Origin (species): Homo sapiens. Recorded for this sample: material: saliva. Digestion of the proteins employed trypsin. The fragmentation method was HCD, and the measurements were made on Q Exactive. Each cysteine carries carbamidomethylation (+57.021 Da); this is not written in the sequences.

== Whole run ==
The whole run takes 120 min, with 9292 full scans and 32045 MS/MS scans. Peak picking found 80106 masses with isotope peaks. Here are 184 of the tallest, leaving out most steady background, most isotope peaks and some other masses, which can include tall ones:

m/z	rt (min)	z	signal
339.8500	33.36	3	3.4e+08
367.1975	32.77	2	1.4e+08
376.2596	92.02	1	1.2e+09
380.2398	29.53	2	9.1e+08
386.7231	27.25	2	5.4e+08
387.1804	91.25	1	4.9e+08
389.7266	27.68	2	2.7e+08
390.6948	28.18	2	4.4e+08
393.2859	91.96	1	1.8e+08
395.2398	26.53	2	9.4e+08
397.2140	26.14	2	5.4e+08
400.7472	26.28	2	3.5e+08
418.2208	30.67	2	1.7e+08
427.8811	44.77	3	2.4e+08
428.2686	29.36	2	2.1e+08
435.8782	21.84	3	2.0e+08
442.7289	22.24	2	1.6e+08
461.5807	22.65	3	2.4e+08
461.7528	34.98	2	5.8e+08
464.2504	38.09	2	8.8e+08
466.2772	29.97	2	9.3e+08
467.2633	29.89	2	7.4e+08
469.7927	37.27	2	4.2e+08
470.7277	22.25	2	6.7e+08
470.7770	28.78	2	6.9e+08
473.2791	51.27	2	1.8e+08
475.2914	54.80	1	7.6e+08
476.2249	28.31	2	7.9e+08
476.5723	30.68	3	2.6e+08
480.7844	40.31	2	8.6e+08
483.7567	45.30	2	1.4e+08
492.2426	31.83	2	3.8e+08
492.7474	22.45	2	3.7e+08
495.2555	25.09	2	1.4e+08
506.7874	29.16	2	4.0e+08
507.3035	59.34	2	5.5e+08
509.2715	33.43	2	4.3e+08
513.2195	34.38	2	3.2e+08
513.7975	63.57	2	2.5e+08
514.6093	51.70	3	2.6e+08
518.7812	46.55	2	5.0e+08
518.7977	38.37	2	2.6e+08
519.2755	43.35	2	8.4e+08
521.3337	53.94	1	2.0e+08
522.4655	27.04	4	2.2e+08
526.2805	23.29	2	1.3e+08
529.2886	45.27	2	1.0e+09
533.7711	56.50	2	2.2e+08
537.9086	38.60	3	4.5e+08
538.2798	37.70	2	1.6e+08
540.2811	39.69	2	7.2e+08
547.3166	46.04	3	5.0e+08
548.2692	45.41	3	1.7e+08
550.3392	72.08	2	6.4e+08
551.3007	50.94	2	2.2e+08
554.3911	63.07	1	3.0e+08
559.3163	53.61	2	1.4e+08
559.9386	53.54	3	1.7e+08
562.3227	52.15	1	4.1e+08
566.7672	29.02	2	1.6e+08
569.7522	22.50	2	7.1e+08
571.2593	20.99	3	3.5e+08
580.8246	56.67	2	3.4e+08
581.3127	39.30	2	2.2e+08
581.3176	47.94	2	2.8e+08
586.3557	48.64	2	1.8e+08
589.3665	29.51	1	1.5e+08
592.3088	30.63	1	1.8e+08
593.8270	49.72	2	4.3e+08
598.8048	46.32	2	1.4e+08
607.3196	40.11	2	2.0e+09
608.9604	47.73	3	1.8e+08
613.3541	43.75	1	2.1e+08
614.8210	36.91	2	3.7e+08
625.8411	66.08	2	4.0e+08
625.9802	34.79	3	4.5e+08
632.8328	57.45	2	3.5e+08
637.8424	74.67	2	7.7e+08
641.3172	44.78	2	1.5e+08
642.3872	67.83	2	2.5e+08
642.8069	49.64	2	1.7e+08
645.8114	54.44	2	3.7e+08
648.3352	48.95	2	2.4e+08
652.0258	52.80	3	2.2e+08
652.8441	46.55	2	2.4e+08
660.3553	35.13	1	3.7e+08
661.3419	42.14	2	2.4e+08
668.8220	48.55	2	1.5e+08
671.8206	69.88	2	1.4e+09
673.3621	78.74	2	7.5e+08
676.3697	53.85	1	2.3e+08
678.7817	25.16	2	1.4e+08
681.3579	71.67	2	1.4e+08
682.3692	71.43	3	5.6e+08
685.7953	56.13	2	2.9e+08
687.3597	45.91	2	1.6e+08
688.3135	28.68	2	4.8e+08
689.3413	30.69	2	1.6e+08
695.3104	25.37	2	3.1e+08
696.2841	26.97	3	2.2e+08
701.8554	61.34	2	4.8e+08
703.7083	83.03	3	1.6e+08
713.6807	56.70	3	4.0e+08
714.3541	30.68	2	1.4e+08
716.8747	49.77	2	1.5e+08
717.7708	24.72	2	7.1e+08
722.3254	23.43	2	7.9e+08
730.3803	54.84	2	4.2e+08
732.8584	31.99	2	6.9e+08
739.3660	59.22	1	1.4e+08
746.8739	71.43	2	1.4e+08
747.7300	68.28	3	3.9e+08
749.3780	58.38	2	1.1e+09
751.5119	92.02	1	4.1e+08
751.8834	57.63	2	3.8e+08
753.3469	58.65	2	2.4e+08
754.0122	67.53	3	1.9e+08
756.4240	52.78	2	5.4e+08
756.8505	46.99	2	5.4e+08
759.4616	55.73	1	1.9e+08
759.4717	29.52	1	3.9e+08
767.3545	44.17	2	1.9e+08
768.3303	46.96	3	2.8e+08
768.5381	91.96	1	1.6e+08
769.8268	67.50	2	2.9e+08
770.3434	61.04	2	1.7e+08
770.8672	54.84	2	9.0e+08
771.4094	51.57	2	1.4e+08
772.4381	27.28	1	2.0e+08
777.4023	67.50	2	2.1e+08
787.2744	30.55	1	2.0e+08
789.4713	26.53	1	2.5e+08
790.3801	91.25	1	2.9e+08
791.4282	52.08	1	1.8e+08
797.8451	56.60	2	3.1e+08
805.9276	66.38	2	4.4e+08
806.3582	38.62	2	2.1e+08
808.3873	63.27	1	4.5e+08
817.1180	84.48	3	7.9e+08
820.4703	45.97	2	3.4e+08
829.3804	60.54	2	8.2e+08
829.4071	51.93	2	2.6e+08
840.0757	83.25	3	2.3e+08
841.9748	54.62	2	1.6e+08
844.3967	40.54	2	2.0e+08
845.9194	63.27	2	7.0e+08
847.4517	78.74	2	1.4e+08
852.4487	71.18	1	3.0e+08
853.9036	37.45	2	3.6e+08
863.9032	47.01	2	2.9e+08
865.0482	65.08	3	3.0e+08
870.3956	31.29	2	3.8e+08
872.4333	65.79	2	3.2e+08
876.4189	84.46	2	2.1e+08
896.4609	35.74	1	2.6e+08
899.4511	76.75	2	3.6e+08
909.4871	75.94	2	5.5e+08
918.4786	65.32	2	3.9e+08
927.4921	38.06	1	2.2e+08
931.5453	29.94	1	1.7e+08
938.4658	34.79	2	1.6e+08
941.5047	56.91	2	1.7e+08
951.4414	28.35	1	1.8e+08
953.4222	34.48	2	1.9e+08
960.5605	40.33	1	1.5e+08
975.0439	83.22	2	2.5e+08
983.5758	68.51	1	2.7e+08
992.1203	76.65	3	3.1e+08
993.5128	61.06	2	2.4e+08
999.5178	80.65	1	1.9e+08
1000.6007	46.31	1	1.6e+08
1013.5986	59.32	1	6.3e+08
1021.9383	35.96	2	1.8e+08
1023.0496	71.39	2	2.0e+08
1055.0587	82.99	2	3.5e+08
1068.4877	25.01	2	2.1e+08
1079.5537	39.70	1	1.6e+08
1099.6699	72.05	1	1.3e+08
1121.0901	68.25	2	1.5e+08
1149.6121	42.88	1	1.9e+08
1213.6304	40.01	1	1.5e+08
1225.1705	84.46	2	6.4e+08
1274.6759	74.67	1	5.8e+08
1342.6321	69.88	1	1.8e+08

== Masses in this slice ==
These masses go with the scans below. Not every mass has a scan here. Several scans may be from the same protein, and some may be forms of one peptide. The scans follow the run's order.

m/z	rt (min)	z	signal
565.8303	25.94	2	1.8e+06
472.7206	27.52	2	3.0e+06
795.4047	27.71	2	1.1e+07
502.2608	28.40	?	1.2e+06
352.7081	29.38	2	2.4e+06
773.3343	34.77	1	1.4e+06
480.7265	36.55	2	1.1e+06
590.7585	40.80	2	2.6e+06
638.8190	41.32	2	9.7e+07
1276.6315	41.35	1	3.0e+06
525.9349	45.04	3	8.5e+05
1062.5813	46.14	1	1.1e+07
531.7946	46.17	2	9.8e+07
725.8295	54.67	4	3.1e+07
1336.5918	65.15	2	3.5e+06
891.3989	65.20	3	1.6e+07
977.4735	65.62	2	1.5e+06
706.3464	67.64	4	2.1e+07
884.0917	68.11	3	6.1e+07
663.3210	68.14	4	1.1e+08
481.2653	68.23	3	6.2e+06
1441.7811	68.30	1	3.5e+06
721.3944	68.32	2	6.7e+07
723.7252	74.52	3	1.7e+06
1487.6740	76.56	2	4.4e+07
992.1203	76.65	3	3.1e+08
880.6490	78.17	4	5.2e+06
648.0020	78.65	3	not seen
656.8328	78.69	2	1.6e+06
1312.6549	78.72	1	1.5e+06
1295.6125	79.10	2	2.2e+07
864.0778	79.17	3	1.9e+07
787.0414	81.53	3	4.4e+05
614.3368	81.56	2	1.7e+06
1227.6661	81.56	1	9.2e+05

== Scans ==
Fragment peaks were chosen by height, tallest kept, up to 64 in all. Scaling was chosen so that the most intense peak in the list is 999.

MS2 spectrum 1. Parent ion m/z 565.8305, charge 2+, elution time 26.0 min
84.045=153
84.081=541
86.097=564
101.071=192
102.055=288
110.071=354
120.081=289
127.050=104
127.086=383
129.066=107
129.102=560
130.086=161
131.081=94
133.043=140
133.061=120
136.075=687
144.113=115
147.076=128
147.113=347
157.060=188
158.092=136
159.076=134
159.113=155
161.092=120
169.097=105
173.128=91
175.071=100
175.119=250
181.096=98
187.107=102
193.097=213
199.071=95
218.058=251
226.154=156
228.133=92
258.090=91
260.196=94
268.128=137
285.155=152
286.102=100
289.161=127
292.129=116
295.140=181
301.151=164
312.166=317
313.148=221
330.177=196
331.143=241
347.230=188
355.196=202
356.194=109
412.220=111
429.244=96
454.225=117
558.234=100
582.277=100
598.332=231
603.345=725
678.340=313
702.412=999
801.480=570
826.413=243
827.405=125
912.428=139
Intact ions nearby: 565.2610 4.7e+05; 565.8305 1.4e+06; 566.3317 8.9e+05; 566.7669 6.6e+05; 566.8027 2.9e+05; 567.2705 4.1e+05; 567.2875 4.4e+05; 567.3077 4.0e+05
Top hit: GTK[Carbamyl]VVGAQSLK
Posterior probability: 90%
Source protein: 6-phosphogluconate dehydrogenase, decarboxylating (PGD, P52209)
Peak assignments:
84.045  immonium Q-17
84.081  immonium K-17
86.097  immonium L/I
101.071  immonium Q
129.102  y1-18
130.086  y1-17
131.081  a2
147.113  y1
159.076  b2
228.133  int(VGA)
260.196  y2
312.166  b3-18
313.148  b3-17
330.177  b3
347.230  y3
356.194  int(VGAQ)
412.220  b4-17
429.244  b4
603.345  y6
702.412  y7
801.480  y8

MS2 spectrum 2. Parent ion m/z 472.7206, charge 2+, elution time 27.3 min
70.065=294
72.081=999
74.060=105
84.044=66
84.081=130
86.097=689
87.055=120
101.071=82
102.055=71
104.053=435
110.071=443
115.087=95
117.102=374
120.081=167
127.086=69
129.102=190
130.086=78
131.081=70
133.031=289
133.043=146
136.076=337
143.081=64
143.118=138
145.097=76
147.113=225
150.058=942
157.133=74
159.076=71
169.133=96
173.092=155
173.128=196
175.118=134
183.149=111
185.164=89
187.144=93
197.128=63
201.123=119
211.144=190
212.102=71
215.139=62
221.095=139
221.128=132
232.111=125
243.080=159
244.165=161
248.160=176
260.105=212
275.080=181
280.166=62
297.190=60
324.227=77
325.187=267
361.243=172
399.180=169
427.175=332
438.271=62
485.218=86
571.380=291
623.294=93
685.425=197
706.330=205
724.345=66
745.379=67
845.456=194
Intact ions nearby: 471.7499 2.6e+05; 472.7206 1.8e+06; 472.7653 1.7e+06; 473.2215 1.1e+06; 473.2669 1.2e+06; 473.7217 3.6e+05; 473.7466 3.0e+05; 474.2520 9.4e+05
Top hit: ASMHPVTAM
Posterior probability: 99%
Source protein: Leukotriene A-4 hydrolase (LTA4H, P09960)
Peak assignments:
70.065  immonium P
72.081  immonium V
74.060  immonium T
104.053  immonium M
110.071  immonium H
131.081  a2
150.058  y1
159.076  b2
221.095  y2
399.180  a4
427.175  b4
623.294  b6
706.330  b7-18
724.345  b7

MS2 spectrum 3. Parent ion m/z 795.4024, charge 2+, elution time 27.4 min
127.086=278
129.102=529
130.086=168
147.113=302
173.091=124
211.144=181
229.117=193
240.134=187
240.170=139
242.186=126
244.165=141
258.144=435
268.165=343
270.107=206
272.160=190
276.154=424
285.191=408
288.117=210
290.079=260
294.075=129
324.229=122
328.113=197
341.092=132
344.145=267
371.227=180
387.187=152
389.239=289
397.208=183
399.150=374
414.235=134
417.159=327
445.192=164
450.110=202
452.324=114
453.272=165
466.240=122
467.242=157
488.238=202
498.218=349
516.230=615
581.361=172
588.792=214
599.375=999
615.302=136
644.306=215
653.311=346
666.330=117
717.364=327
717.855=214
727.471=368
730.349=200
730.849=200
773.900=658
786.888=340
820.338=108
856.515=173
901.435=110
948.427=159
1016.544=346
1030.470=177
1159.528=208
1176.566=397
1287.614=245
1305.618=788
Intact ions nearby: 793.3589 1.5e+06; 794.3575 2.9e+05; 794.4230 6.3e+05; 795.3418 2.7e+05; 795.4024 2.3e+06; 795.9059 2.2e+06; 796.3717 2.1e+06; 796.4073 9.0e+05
Top hit: LK[Carbamyl]ECCEKPLLEK
Posterior probability: 75%
Runners-up: [Carbamyl]-LKECCEKPLLEK (15%)
Source protein: Albumin (ALB, P02768)
Peak assignments, assuming the first:
129.102  y1-18
130.086  y1-17
147.113  y1
211.144  int(PL)
258.144  y2-18
268.165  b2-17
276.154  y2
285.191  b2
290.079  int(EC)
324.229  int(PLL)
371.227  y3-18
389.239  y3
397.208  b3-17
414.235  b3
450.110  int(ECC)
452.324  int(KPLL)
453.272  int(PLLE)
581.361  y5-18
588.792  y9^2
599.375  y5
644.306  y10-18^2
653.311  y10^2
727.471  y6
730.349  y11-17^2
730.849  y11-17^2 13C
786.888  precursor-17^2
856.515  y7
1016.544  y8
1176.566  y9
1287.614  y10-18
1305.618  y10

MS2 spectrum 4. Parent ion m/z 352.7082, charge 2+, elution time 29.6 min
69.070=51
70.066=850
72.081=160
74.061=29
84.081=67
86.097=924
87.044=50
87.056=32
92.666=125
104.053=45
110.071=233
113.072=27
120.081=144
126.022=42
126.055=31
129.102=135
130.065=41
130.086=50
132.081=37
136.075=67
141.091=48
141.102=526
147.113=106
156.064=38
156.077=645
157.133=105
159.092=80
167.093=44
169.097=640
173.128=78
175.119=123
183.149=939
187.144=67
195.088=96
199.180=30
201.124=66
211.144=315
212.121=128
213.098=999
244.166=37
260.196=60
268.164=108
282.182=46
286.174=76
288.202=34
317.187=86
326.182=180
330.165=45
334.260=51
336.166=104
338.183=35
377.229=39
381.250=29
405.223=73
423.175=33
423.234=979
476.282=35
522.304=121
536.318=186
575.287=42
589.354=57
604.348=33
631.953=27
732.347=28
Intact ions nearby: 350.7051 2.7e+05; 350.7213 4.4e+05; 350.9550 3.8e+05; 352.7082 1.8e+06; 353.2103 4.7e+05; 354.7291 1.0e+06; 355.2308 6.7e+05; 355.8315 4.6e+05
Top hit: APLPLGH
Posterior probability: 99%
Source protein: Leukotriene A-4 hydrolase (LTA4H, P09960) (or a close relative)
Peak assignments:
70.066  immonium P
86.097  immonium L/I
110.071  immonium H
141.102  a2
156.077  y1
169.097  b2
183.149  int(PL-28)
195.088  y2-18
211.144  int(PL)
212.121  y4^2
213.098  y2
268.164  int(PLG)
282.182  b3
317.187  y6^2
326.182  y3
381.250  int(LPLG)
405.223  y4-18
423.234  y4
536.318  y5

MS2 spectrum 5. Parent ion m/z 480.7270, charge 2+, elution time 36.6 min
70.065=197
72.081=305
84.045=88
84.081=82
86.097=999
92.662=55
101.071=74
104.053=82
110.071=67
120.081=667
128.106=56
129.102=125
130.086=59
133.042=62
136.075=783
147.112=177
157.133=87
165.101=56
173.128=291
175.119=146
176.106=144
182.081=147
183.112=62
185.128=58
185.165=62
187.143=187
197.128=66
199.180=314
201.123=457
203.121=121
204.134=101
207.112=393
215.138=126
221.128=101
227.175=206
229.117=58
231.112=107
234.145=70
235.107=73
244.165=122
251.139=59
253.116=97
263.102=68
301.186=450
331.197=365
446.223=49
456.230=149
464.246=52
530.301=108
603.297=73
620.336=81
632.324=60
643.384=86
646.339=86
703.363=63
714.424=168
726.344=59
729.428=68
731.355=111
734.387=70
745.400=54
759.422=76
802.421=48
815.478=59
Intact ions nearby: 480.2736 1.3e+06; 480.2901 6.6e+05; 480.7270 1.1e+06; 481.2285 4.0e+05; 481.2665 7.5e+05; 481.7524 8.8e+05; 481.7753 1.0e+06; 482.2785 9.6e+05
Top hit: AYDFYPGK
Posterior probability: 75%
Source protein: Zinc-alpha-2-glycoprotein (AZGP1, P25311), if the peptide is right
Peak assignments:
70.065  immonium P
84.081  immonium K-17
120.081  immonium F
129.102  y1-18
130.086  y1-17
136.075  immonium Y
147.112  y1
204.134  y2
207.112  a2
235.107  b2
301.186  y3
464.246  y4
726.344  y6

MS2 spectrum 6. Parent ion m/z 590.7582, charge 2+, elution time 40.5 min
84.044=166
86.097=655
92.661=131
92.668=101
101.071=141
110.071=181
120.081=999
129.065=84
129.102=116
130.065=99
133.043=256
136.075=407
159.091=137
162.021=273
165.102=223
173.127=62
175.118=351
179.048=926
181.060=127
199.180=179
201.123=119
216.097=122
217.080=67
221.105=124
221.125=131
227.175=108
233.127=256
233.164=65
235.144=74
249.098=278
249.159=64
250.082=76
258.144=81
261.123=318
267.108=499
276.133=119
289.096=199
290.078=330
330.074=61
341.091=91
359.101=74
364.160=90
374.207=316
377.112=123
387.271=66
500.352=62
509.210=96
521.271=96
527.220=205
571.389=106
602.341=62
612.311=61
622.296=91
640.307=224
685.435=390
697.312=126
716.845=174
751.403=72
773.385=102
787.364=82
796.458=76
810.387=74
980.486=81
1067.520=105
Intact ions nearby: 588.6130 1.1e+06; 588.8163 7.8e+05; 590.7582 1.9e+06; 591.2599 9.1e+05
Top hit: EHPYLFSQC
Posterior probability: 99%
Source protein: Leukotriene A-4 hydrolase (LTA4H, P09960)
Peak assignments:
84.044  immonium E-18
86.097  immonium L/I
101.071  immonium Q
110.071  immonium H
120.081  immonium F
133.043  immonium C(cam)
136.075  immonium Y
179.048  y1
216.097  int(SQ)
233.127  int(PY-28)
249.098  b2-18
261.123  int(PY)
267.108  b2
289.096  y2-18
290.078  y2-17
364.160  b3
374.207  int(PYL)
377.112  y3-17
509.210  b4-18
521.271  int(PYLF)
527.220  b4
612.311  a5
622.296  b5-18
640.307  b5

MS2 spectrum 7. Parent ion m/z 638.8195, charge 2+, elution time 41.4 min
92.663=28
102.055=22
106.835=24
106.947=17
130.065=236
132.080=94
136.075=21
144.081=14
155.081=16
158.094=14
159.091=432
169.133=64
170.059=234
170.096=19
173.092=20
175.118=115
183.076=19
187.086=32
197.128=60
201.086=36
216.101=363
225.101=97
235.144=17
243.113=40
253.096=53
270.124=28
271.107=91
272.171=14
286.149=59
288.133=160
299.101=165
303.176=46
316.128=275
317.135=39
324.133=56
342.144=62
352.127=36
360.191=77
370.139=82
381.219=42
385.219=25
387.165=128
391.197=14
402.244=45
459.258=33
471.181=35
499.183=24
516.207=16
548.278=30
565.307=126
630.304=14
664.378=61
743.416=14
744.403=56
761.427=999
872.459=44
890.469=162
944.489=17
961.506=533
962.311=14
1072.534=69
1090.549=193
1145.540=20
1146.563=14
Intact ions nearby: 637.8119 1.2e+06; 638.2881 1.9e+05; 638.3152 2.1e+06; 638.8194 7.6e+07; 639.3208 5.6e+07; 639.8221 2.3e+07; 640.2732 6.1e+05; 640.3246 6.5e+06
Top hit: WEAEPVYVQR
Posterior probability: 99%
Source protein: Zinc-alpha-2-glycoprotein (AZGP1, P25311)
Peak assignments:
102.055  immonium E
136.075  immonium Y
158.094  y1-17
159.091  immonium W
169.133  int(PV-28)
173.092  int(EA-28)
175.118  y1
183.076  int(EA-18)
197.128  int(PV)
201.086  int(EA)
286.149  y2-17
288.133  a2
303.176  y2
316.128  b2
360.191  int(PVY)
381.219  y6^2
385.219  y3-17
387.165  b3
391.197  int(YVQ)
402.244  y3
459.258  int(PVYV)
516.207  b4
548.278  y4-17
565.307  y4
630.304  precursor-17^2
664.378  y5
744.403  y6-17
761.427  y6
872.459  y7-18
890.469  y7
944.489  y8-17
961.506  y8
1072.534  y9-18
1090.549  y9

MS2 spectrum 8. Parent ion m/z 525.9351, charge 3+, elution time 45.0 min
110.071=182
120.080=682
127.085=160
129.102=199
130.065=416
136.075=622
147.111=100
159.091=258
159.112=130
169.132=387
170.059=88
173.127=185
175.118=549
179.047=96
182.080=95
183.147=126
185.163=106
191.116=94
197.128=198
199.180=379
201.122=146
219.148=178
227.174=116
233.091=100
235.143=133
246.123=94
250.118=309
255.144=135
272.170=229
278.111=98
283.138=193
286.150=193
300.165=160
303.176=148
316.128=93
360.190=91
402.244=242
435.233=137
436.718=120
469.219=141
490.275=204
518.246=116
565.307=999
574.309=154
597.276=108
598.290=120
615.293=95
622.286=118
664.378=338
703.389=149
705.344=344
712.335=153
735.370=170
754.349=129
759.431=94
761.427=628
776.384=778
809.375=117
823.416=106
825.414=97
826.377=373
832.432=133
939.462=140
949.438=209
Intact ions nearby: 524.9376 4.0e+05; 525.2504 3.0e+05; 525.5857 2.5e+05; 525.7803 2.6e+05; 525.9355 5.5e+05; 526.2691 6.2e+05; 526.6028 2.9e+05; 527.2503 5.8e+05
Relative to scan 7, the neutral mass is about 299.16 Da heavier. The peaks in common include scan 7's y1, y2, y3, y4, y5 and y6.
Top hit: QK[Carbamyl]WEAEPVYVQR
Posterior probability: 85%
Source protein: Zinc-alpha-2-glycoprotein (AZGP1, P25311)
Peak assignments:
136.075  immonium Y
159.091  immonium W
175.118  y1
272.170  a2
283.138  b2-17
286.150  y2-17
300.165  b2
303.176  y2
360.190  int(PVY)
402.244  y3
469.219  b3-17
565.307  y4
597.276  b4-18
664.378  y5
761.427  y6

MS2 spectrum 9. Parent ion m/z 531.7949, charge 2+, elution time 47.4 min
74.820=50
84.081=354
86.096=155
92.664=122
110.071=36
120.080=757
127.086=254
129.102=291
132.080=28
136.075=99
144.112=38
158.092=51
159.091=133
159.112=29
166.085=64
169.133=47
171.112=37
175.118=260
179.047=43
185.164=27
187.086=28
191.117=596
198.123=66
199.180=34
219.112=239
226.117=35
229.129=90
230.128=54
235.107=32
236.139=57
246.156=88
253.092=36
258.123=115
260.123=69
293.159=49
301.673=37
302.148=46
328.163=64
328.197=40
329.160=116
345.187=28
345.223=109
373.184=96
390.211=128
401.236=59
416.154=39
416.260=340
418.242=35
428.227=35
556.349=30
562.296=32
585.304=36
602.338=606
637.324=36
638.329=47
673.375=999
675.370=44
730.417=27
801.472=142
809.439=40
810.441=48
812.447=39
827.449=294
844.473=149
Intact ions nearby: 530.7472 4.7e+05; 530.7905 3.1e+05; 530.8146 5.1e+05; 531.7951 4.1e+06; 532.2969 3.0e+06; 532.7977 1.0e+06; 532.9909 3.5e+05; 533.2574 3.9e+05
Top hit: AFK[Carbamyl]AWAVAR
Posterior probability: 90%
Source protein: Albumin (ALB, P02768)
Peak assignments:
120.080  immonium F
158.092  y1-17
159.091  immonium W
171.112  int(AV)
175.118  y1
191.117  a2
219.112  b2
229.129  y2-17
230.128  int(AW-28)
246.156  y2
258.123  int(AW)
293.159  y5-17^2
301.673  y5^2
328.197  y3-17
329.160  int(AWA)
345.223  y3
373.184  b3-17
390.211  b3
416.260  y4
428.227  int(AWAV)
602.338  y5
673.375  y6
827.449  y7-17
844.473  y7

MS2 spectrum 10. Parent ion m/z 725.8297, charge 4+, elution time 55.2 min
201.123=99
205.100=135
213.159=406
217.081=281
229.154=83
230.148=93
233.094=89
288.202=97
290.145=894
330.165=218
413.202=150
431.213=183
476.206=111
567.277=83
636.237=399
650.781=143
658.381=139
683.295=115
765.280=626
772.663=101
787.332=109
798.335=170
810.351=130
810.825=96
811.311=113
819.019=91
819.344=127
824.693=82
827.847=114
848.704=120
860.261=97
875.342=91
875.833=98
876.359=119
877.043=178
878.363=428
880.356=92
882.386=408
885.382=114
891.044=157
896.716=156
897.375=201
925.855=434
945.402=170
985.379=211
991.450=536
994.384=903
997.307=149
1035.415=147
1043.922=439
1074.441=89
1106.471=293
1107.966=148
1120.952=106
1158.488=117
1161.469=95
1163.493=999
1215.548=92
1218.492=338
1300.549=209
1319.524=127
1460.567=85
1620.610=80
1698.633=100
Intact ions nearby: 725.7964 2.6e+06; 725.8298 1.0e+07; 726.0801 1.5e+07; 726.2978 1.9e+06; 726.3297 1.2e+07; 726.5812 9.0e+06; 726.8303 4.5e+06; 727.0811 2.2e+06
Top hit: not identified

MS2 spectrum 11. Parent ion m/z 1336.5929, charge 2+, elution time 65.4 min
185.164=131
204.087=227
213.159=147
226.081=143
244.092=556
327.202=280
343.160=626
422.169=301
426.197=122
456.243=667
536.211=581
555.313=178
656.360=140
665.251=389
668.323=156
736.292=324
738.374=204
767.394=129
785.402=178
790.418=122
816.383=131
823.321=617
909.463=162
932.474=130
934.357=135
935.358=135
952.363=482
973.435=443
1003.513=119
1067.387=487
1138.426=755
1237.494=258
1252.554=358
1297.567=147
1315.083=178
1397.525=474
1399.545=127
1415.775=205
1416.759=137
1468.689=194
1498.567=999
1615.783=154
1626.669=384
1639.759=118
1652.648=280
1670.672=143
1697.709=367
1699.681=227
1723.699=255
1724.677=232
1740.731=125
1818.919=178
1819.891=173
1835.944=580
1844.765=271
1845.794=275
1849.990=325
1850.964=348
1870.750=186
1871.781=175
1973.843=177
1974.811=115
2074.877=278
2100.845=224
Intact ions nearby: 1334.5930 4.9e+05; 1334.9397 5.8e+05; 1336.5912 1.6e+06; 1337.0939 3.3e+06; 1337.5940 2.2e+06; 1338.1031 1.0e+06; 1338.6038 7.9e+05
Top hit: LVNEVTEFAK[Carbamyl]TCVADESAENCDK
Posterior probability: 90%
Source protein: Albumin (ALB, P02768)
Peak assignments:
185.164  a2
213.159  b2
226.081  int(NE-18)
244.092  int(NE)
327.202  b3
343.160  int(VNE)
422.169  y3
456.243  b4
536.211  y4
555.313  b5
656.360  b6
665.251  y5
736.292  y6
767.394  b7-18
785.402  b7
823.321  y7
932.474  b8
934.357  y8-18
935.358  y8-18 13C
952.363  y8
1003.513  b9
1067.387  y9
1138.426  y10
1237.494  y11
1397.525  y12
1498.567  y13
1652.648  y14-17
1723.699  y15-17
1740.731  y15
1870.750  y16-17
2100.845  y18-17

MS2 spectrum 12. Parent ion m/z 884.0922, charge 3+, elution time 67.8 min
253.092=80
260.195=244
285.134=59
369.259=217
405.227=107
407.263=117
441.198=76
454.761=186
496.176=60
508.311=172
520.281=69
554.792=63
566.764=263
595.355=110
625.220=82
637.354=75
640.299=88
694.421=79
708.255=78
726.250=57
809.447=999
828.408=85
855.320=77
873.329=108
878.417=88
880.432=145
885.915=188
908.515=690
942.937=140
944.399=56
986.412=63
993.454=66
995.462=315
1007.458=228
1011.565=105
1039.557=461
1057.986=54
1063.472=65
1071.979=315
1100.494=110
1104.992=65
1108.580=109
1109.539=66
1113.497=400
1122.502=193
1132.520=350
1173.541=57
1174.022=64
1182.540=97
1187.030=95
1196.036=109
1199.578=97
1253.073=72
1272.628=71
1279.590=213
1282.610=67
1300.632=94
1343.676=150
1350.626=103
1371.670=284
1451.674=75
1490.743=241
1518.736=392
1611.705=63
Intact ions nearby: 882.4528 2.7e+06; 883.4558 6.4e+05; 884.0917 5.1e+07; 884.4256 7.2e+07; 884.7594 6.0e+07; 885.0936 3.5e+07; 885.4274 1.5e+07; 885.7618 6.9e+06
Top hit: LVRPEVDVMCTAFHDNEETFLK
Posterior probability: 99%
Source protein: Albumin (ALB, P02768)
Peak assignments:
253.092  int(HD)
260.195  y2
285.134  int(FH)
369.259  b3
405.227  b7^2
407.263  y3
441.198  int(PEVD)
454.761  b8^2
496.176  int(HDNE)
508.311  y4
520.281  b9^2
566.764  y9^2
595.355  b5
637.354  y5
640.299  y10^2
694.421  b6
809.447  b7
828.408  b14^2
878.417  precursor-17^3
880.432  y7
885.915  b15^2
908.515  b8
942.937  b16^2
995.462  y8
1007.458  b17^2
1011.565  a9
1039.557  b9
1063.472  b18-17^2
1071.979  b18^2
1113.497  b19-18^2
1122.502  b19^2
1132.520  y9
1187.030  b20-18^2
1196.036  b20^2
1199.578  b10
1279.590  y10
1300.632  b11
1343.676  a12
1350.626  y11
1371.670  b12
1451.674  y12
1490.743  a13
1518.736  b13
1611.705  y13

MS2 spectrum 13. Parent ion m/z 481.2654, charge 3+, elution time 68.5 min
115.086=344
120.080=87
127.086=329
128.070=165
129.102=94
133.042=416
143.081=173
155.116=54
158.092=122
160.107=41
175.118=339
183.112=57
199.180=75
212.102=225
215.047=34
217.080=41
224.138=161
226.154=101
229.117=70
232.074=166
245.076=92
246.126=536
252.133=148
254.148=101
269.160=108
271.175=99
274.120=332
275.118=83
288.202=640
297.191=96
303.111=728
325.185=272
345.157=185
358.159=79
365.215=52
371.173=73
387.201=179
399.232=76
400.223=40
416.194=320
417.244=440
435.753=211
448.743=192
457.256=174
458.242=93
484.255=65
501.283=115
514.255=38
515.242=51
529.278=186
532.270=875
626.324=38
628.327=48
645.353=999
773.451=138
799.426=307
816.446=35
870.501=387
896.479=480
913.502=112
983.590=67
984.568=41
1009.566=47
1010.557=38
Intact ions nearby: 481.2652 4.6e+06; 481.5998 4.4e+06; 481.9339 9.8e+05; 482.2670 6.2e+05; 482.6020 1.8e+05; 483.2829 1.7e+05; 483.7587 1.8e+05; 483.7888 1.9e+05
Top hit: AACLLPK[Carbamyl]LDELR
Posterior probability: 90%
Source protein: Albumin (ALB, P02768)
Peak assignments:
115.086  a2
133.042  immonium C(cam)
143.081  b2
158.092  y1-17
175.118  y1
217.080  int(DE-28)
229.117  int(LD)
232.074  int(AC)
245.076  int(DE)
246.126  int(CL-28)
269.160  int(PK[Carbamyl])
271.175  y2-17
274.120  int(CL)
275.118  a3
288.202  y2
303.111  b3
345.157  int(ACL)
358.159  int(LDE)
387.201  int(CLL)
399.232  y3-18
416.194  b4
417.244  y3
448.743  y7-17^2
457.256  y7^2
458.242  int(ACLL)
484.255  int(CLLP)
501.283  a5
514.255  y4-18
515.242  y4-17
529.278  b5
532.270  y4
626.324  b6
628.327  y5-17
645.353  y5
799.426  y6-17
816.446  y6
896.479  y7-17
913.502  y7
1009.566  y8-17

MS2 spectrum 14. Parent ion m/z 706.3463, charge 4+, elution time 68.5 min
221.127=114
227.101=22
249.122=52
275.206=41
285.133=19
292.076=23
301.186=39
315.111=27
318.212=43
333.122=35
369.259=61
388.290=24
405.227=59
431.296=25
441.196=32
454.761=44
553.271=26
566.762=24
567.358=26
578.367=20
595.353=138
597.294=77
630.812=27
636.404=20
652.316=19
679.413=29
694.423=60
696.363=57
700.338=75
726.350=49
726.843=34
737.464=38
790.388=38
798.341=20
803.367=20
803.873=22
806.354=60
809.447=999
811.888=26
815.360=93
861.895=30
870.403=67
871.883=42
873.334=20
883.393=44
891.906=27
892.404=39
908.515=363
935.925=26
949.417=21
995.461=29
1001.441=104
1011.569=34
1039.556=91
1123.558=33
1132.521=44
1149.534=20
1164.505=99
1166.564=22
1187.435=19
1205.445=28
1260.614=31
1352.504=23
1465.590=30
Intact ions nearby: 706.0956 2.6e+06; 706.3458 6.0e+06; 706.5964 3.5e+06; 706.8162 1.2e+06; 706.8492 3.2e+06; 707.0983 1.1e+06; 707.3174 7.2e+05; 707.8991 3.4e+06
Top hit: not identified

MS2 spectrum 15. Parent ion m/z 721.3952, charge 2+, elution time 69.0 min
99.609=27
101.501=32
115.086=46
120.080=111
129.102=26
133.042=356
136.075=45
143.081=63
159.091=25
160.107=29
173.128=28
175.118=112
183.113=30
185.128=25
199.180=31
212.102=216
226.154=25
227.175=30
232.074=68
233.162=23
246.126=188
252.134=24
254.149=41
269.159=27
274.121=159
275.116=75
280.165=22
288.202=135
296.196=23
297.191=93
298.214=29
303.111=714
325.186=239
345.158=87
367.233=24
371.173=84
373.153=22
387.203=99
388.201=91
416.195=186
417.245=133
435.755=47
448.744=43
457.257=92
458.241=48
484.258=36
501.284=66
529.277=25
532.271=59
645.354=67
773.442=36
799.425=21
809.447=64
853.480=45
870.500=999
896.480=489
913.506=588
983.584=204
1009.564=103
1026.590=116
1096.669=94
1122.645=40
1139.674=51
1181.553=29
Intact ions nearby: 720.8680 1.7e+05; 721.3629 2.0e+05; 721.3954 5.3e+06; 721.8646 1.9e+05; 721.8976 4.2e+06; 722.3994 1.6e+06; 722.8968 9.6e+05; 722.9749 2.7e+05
Same neutral mass as scan 13, at another charge and at about the same time. Shared peaks include that scan's b5, y1, y2, y3, y4, y5, y7 and y7^2.
Top hit: AACLLPK[Carbamyl]LDELR
Posterior probability: 90%
Source protein: Albumin (ALB, P02768)
Peak assignments:
115.086  a2
133.042  immonium C(cam)
143.081  b2
175.118  y1
199.180  int(LL-28)
227.175  int(LL)
232.074  int(AC)
246.126  int(CL-28)
269.159  int(PK[Carbamyl])
274.121  int(CL)
275.116  a3
288.202  y2
303.111  b3
345.158  int(ACL)
387.203  int(CLL)
388.201  a4
416.195  b4
417.245  y3
448.744  y7-17^2
457.257  y7^2
458.241  int(ACLL)
484.258  int(CLLP)
501.284  a5
529.277  b5
532.271  y4
645.354  y5
799.425  y6-17
896.480  y7-17
913.506  y7
1009.564  y8-17
1026.590  y8
1122.645  y9-17
1139.674  y9

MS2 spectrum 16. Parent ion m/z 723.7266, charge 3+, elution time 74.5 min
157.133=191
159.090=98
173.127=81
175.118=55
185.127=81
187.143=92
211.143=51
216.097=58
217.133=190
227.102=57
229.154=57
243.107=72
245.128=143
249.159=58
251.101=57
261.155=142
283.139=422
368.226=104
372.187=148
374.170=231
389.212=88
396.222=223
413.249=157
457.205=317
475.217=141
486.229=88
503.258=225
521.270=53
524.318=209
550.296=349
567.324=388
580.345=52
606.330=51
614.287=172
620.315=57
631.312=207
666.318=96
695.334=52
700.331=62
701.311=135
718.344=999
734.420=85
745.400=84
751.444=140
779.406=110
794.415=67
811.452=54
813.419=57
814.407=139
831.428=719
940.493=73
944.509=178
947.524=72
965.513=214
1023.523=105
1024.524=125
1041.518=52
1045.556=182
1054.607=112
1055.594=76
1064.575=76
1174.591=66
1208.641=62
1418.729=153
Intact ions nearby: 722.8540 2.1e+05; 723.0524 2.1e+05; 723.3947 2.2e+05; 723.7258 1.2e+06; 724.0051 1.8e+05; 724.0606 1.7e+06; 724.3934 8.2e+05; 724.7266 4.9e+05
Top hit: no peptide assigned

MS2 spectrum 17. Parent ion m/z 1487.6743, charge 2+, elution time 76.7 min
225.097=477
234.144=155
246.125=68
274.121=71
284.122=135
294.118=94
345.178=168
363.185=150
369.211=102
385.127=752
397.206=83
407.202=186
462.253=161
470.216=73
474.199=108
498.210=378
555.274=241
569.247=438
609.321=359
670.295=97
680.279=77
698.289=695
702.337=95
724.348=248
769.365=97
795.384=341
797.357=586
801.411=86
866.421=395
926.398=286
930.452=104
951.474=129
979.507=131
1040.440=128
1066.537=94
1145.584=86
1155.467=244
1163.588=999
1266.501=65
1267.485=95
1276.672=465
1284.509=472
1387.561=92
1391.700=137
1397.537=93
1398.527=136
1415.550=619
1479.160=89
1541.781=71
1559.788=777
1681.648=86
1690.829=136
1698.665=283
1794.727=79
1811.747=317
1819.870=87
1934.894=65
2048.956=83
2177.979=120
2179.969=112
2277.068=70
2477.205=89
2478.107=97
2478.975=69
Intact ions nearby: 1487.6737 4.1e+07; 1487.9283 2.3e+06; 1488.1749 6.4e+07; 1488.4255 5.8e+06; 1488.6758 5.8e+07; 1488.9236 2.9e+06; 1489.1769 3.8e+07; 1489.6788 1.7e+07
Top hit: SHCIAEVENDEMPADLPSLAADFVESK
Posterior probability: 99%
Source protein: Albumin (ALB, P02768)
Peak assignments:
225.097  b2
234.144  y2
246.125  int(CI-28)
274.121  int(CI)
284.122  int(PAD)
345.178  y3-18
363.185  y3
369.211  int(PSLA)
385.127  b3
397.206  int(PADL)
462.253  y4
470.216  a4
474.199  int(CIAE)
498.210  b4
555.274  int(PSLAAD)
569.247  b5
609.321  y5
670.295  a6
680.279  b6-18
698.289  b6
724.348  y6
769.365  a7
795.384  y7
797.357  b7
866.421  y8
926.398  b8
979.507  y9
1040.440  b9
1066.537  y10
1145.584  y11-18
1155.467  b10
1163.588  y11
1266.501  b11-18
1267.485  b11-17
1276.672  y12
1284.509  b11
1387.561  a12
1391.700  y13
1397.537  b12-18
1398.527  b12-17
1415.550  b12
1479.160  precursor-17^2
1541.781  y15-18
1559.788  y15
1681.648  b15-17
1690.829  y16
1698.665  b15
1794.727  b16-17
1811.747  b16
1819.870  y17
1934.894  y18
2177.979  y20
2179.969  b20

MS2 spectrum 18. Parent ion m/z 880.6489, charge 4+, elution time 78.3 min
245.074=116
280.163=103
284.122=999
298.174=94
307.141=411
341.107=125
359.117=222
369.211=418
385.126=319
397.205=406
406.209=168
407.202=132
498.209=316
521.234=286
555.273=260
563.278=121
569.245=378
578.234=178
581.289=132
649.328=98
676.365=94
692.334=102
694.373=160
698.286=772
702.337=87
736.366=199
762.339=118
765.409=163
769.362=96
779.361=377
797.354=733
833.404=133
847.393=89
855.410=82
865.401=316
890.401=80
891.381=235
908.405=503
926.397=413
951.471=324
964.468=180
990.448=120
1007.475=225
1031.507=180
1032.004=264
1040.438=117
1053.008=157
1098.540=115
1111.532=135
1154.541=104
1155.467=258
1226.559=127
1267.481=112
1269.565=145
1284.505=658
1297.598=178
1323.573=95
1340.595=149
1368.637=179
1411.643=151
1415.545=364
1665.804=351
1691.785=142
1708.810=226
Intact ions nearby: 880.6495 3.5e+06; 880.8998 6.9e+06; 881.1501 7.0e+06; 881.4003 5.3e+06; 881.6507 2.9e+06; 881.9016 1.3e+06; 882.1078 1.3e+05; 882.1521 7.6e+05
Top hit: no reliable match

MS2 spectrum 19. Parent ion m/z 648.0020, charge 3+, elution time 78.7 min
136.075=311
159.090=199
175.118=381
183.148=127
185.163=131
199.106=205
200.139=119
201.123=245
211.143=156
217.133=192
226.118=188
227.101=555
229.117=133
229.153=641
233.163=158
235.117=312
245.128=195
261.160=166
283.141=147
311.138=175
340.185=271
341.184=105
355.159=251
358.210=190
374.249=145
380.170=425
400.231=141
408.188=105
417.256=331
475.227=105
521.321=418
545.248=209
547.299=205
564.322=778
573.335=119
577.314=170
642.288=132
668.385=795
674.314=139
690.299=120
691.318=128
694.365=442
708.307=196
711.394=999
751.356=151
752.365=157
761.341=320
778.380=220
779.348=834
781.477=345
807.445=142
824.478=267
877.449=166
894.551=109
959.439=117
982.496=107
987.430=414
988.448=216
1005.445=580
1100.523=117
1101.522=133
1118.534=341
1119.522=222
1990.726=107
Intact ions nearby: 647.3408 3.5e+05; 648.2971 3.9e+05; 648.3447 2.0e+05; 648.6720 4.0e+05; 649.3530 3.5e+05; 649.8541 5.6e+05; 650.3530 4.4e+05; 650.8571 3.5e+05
Top hit: HPYFYAPELLFFAK[Carbamyl]R
Posterior probability: 90%
Source protein: Albumin (ALB, P02768)
Peak assignments:
136.075  immonium Y
175.118  y1
199.106  int(PE-28)
227.101  int(PE)
233.163  int(LF-28)
235.117  b2
261.160  int(LF)
283.141  int(YF-28)
311.138  int(YF)
340.185  int(PEL)
380.170  b3-18
400.231  y3-17
408.188  int(PYF)
417.256  y3
545.248  b4
547.299  y4-17
564.322  y4
573.335  y9-18^2
642.288  int(PYFYA)
690.299  b5-18
694.365  y5-17
708.307  b5
711.394  y5
751.356  a6
761.341  b6-18
779.348  b6
807.445  y6-17
824.478  y6
987.430  b8-18
1005.445  b8
1100.523  b9-18
1101.522  b9-18 13C
1118.534  b9

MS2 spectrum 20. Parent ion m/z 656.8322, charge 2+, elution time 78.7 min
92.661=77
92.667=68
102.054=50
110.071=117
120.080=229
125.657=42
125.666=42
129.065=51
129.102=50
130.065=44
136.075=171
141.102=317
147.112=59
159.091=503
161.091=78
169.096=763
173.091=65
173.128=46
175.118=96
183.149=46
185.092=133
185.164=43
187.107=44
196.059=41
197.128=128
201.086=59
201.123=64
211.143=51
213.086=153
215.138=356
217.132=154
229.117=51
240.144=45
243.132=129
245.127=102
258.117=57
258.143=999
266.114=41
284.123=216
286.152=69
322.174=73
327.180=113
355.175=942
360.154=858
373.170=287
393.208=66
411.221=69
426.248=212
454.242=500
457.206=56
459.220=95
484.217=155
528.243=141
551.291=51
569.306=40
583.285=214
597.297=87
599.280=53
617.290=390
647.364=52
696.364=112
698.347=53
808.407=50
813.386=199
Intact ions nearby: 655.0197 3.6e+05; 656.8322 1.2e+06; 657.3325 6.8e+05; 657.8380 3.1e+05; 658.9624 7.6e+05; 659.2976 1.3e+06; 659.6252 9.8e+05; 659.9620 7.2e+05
Top hit: EIPAWVPFDPAA
Posterior probability: 99%
Source protein: Zinc-alpha-2-glycoprotein (AZGP1, P25311)
Peak assignments:
102.054  a1
120.080  immonium F
159.091  immonium W
161.091  y2
215.138  a2
243.132  b2
258.143  y3
284.123  int(DPA)
322.174  b3-18
355.175  int(PAW)
360.154  int(PFD)
373.170  y4
393.208  b4-18
411.221  b4
454.242  int(PAWV)
457.206  int(PFDP)
459.220  int(VPFD)
528.243  int(PFDPA)
551.291  int(PAWVP)
569.306  a5
597.297  b5
599.280  y6-18
617.290  y6
696.364  b6
698.347  y7-18

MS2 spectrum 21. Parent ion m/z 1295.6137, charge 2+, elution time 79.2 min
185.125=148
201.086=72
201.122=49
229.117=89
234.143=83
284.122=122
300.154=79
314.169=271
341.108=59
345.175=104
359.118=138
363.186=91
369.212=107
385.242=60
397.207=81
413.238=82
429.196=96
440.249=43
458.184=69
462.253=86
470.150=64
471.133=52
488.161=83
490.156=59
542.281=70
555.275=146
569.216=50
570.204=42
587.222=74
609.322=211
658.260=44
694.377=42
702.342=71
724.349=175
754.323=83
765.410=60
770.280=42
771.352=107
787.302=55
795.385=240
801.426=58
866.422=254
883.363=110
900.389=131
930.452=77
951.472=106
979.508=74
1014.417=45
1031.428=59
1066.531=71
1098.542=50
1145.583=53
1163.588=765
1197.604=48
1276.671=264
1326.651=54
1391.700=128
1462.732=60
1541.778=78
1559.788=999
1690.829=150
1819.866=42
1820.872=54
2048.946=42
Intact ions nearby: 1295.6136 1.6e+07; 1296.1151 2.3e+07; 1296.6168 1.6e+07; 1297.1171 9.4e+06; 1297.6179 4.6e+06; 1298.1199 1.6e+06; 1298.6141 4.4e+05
Against scan 17, this peptide measures about 384.12 Da lighter. Shared peaks include that scan's y9, y10, y11, y12, y13, y15, y16 and y17. Moved by the same mass: scan 17's b6 to 314.169 (b3 here), b7 to 413.238 (b4 here), b8 to 542.281 (b5 here), b10 to 771.352 (b7 here), b11 to 900.389 (b8 here).
Top hit: IAEVENDEMPADLPSLAADFVESK
Posterior probability: 99%
Source protein: Albumin (ALB, P02768)
Peak assignments:
201.086  int(AE)
201.122  int(SL)
229.117  int(EV)
234.143  y2
284.122  int(PAD)
300.154  int(AEV)
314.169  b3
341.108  int(END-18)
345.175  y3-18
359.118  int(END)
363.186  y3
369.212  int(PSLA)
385.242  a4
397.207  int(PADL)
413.238  b4
429.196  int(AEVE)
440.249  int(PSLAA)
458.184  int(VEND)
462.253  y4
488.161  int(ENDE)
490.156  int(NDEM)
542.281  b5
555.275  int(PSLAAD)
609.322  y5
724.349  y6
754.323  b7-17
771.352  b7
795.385  y7
866.422  y8
883.363  b8-17
900.389  b8
979.508  y9
1031.428  b9
1066.531  y10
1145.583  y11-18
1163.588  y11
1276.671  y12
1391.700  y13
1462.732  y14
1541.778  y15-18
1559.788  y15
1690.829  y16
1819.866  y17
1820.872  y17 13C
2048.946  y19

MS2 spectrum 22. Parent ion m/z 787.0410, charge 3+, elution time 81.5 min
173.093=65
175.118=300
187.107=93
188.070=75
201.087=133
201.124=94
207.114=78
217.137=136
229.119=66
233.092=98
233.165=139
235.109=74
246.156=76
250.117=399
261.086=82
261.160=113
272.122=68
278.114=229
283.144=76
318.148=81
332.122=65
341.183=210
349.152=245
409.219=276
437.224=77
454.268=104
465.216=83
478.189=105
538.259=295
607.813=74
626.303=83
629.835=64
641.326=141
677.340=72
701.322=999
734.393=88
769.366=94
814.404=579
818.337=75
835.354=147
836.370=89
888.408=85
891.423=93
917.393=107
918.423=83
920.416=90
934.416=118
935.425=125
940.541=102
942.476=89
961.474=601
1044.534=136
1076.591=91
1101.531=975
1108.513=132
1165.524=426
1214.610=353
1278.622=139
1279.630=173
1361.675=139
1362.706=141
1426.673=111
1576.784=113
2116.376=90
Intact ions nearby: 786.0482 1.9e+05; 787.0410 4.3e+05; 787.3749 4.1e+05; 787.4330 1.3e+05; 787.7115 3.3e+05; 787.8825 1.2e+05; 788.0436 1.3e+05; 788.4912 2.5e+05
Top hit: NYAEAK[Carbamyl]DVFLGM[Oxidation]FLYEYAR
Posterior probability: 90%
Source protein: Albumin (ALB, P02768)
Peak assignments:
173.093  int(AE-28)
175.118  y1
201.087  int(AE)
207.114  int(YA-28)
233.165  int(FL-28)
235.109  int(YA)
246.156  y2
250.117  a2
261.086  b2-17
261.160  int(FL)
272.122  int(AEA)
278.114  b2
318.148  int(LGM[Oxidation])
332.122  b3-17
349.152  b3
409.219  y3
465.216  int(FLGM[Oxidation])
478.189  b4
538.259  y4
626.303  b11^2
701.322  y5
814.404  y6
818.337  b7-17
835.354  b7
917.393  b8-17
934.416  b8
935.425  b8 13C
961.474  y7
1101.531  y9-64
1108.513  y8
1165.524  y9
1214.610  y10-64
1278.622  y10
1279.630  y10 13C
1361.675  y11-64

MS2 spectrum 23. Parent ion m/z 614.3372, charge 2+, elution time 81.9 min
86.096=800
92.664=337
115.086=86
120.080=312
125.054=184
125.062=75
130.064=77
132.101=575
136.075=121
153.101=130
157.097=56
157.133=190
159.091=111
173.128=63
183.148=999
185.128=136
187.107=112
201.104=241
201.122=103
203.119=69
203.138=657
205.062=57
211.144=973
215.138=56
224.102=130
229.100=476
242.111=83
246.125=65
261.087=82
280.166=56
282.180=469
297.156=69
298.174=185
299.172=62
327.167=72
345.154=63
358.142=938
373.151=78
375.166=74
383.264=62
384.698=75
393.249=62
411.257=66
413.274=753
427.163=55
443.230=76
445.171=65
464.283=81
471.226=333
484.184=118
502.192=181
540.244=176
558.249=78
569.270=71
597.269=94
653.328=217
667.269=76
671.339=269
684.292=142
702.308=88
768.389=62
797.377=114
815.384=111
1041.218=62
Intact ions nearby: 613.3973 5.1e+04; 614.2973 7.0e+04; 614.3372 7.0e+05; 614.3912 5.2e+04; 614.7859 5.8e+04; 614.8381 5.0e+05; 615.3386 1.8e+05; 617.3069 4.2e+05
Top hit: GSPMEISLPIAL
Posterior probability: 99%
Source protein: Leukotriene A-4 hydrolase (LTA4H, P09960)
Peak assignments:
86.096  immonium L/I
132.101  y1
185.128  y2-18
203.138  y2
224.102  b3-18
242.111  b3
280.166  int(SLP-18)
282.180  int(PIA)
298.174  int(SLP)
345.154  a4
358.142  int(PME)
373.151  b4
411.257  int(ISLP)
413.274  y4
445.171  int(SPME)
471.226  int(PMEI)
484.184  b5-18
502.192  b5
597.269  b6-18
671.339  int(PMEISL)
684.292  b7-18
702.308  b7
797.377  b8-18
815.384  b8

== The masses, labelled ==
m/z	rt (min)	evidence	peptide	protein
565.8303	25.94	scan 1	GTK[Carbamyl]VVGAQSLK	PGD
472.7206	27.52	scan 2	ASMHPVTAM	LTA4H
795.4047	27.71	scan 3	LK[Carbamyl]ECCEKPLLEK (site uncertain)	ALB
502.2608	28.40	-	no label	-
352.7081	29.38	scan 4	APLPLGH	LTA4H (or a close relative)
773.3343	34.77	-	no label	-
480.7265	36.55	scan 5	AYDFYPGK (uncertain)	AZGP1, if the peptide is right
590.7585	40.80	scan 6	EHPYLFSQC	LTA4H
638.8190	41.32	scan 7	WEAEPVYVQR	AZGP1
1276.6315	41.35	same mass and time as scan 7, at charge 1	WEAEPVYVQR	AZGP1
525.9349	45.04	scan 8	QK[Carbamyl]WEAEPVYVQR	AZGP1
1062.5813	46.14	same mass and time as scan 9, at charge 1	AFK[Carbamyl]AWAVAR	ALB
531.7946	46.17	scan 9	AFK[Carbamyl]AWAVAR	ALB
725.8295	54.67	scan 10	no label	-
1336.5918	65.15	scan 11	LVNEVTEFAK[Carbamyl]TCVADESAENCDK	ALB
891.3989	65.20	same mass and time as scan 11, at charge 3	LVNEVTEFAK[Carbamyl]TCVADESAENCDK	ALB
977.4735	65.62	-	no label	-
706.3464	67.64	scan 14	no label	-
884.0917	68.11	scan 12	LVRPEVDVMCTAFHDNEETFLK	ALB
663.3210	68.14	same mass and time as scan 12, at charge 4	LVRPEVDVMCTAFHDNEETFLK	ALB
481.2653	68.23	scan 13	AACLLPK[Carbamyl]LDELR	ALB
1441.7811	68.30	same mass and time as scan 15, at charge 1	AACLLPK[Carbamyl]LDELR	ALB
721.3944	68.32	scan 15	AACLLPK[Carbamyl]LDELR	ALB
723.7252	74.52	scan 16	no label	-
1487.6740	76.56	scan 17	SHCIAEVENDEMPADLPSLAADFVESK	ALB
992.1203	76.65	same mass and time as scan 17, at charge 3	SHCIAEVENDEMPADLPSLAADFVESK	ALB
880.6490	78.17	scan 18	no label	-
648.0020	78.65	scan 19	HPYFYAPELLFFAK[Carbamyl]R	ALB
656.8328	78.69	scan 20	EIPAWVPFDPAA	AZGP1
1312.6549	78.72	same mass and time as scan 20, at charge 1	EIPAWVPFDPAA	AZGP1
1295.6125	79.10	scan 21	IAEVENDEMPADLPSLAADFVESK	ALB
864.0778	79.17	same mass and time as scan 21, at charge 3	IAEVENDEMPADLPSLAADFVESK	ALB
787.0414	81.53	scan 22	NYAEAK[Carbamyl]DVFLGM[Oxidation]FLYEYAR	ALB
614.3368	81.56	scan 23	GSPMEISLPIAL	LTA4H
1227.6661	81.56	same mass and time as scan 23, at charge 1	GSPMEISLPIAL	LTA4H

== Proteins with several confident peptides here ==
- Scans 2, 4, 6 and 23: 4 peptides of Leukotriene A-4 hydrolase (LTA4H, P09960). These scans cover residues 84-95, 128-136, 511-517 and 594-602 of its 611 residues. 1 of the peptides could also come from a close relative.
- Scans 3, 9, 11, 12, 13, 15, 17, 19, 21 and 22: 9 peptides of Albumin (ALB, P02768). These scans cover residues 66-88, 139-160, 170-184, 199-210, 234-242, 299-337 and 342-360 of its 609 residues.
- Scans 7, 8 and 20: 3 peptides of Zinc-alpha-2-glycoprotein (AZGP1, P25311). These scans cover residues 150-161 and 166-177 of its 298 residues. Scan 5 may belong here too.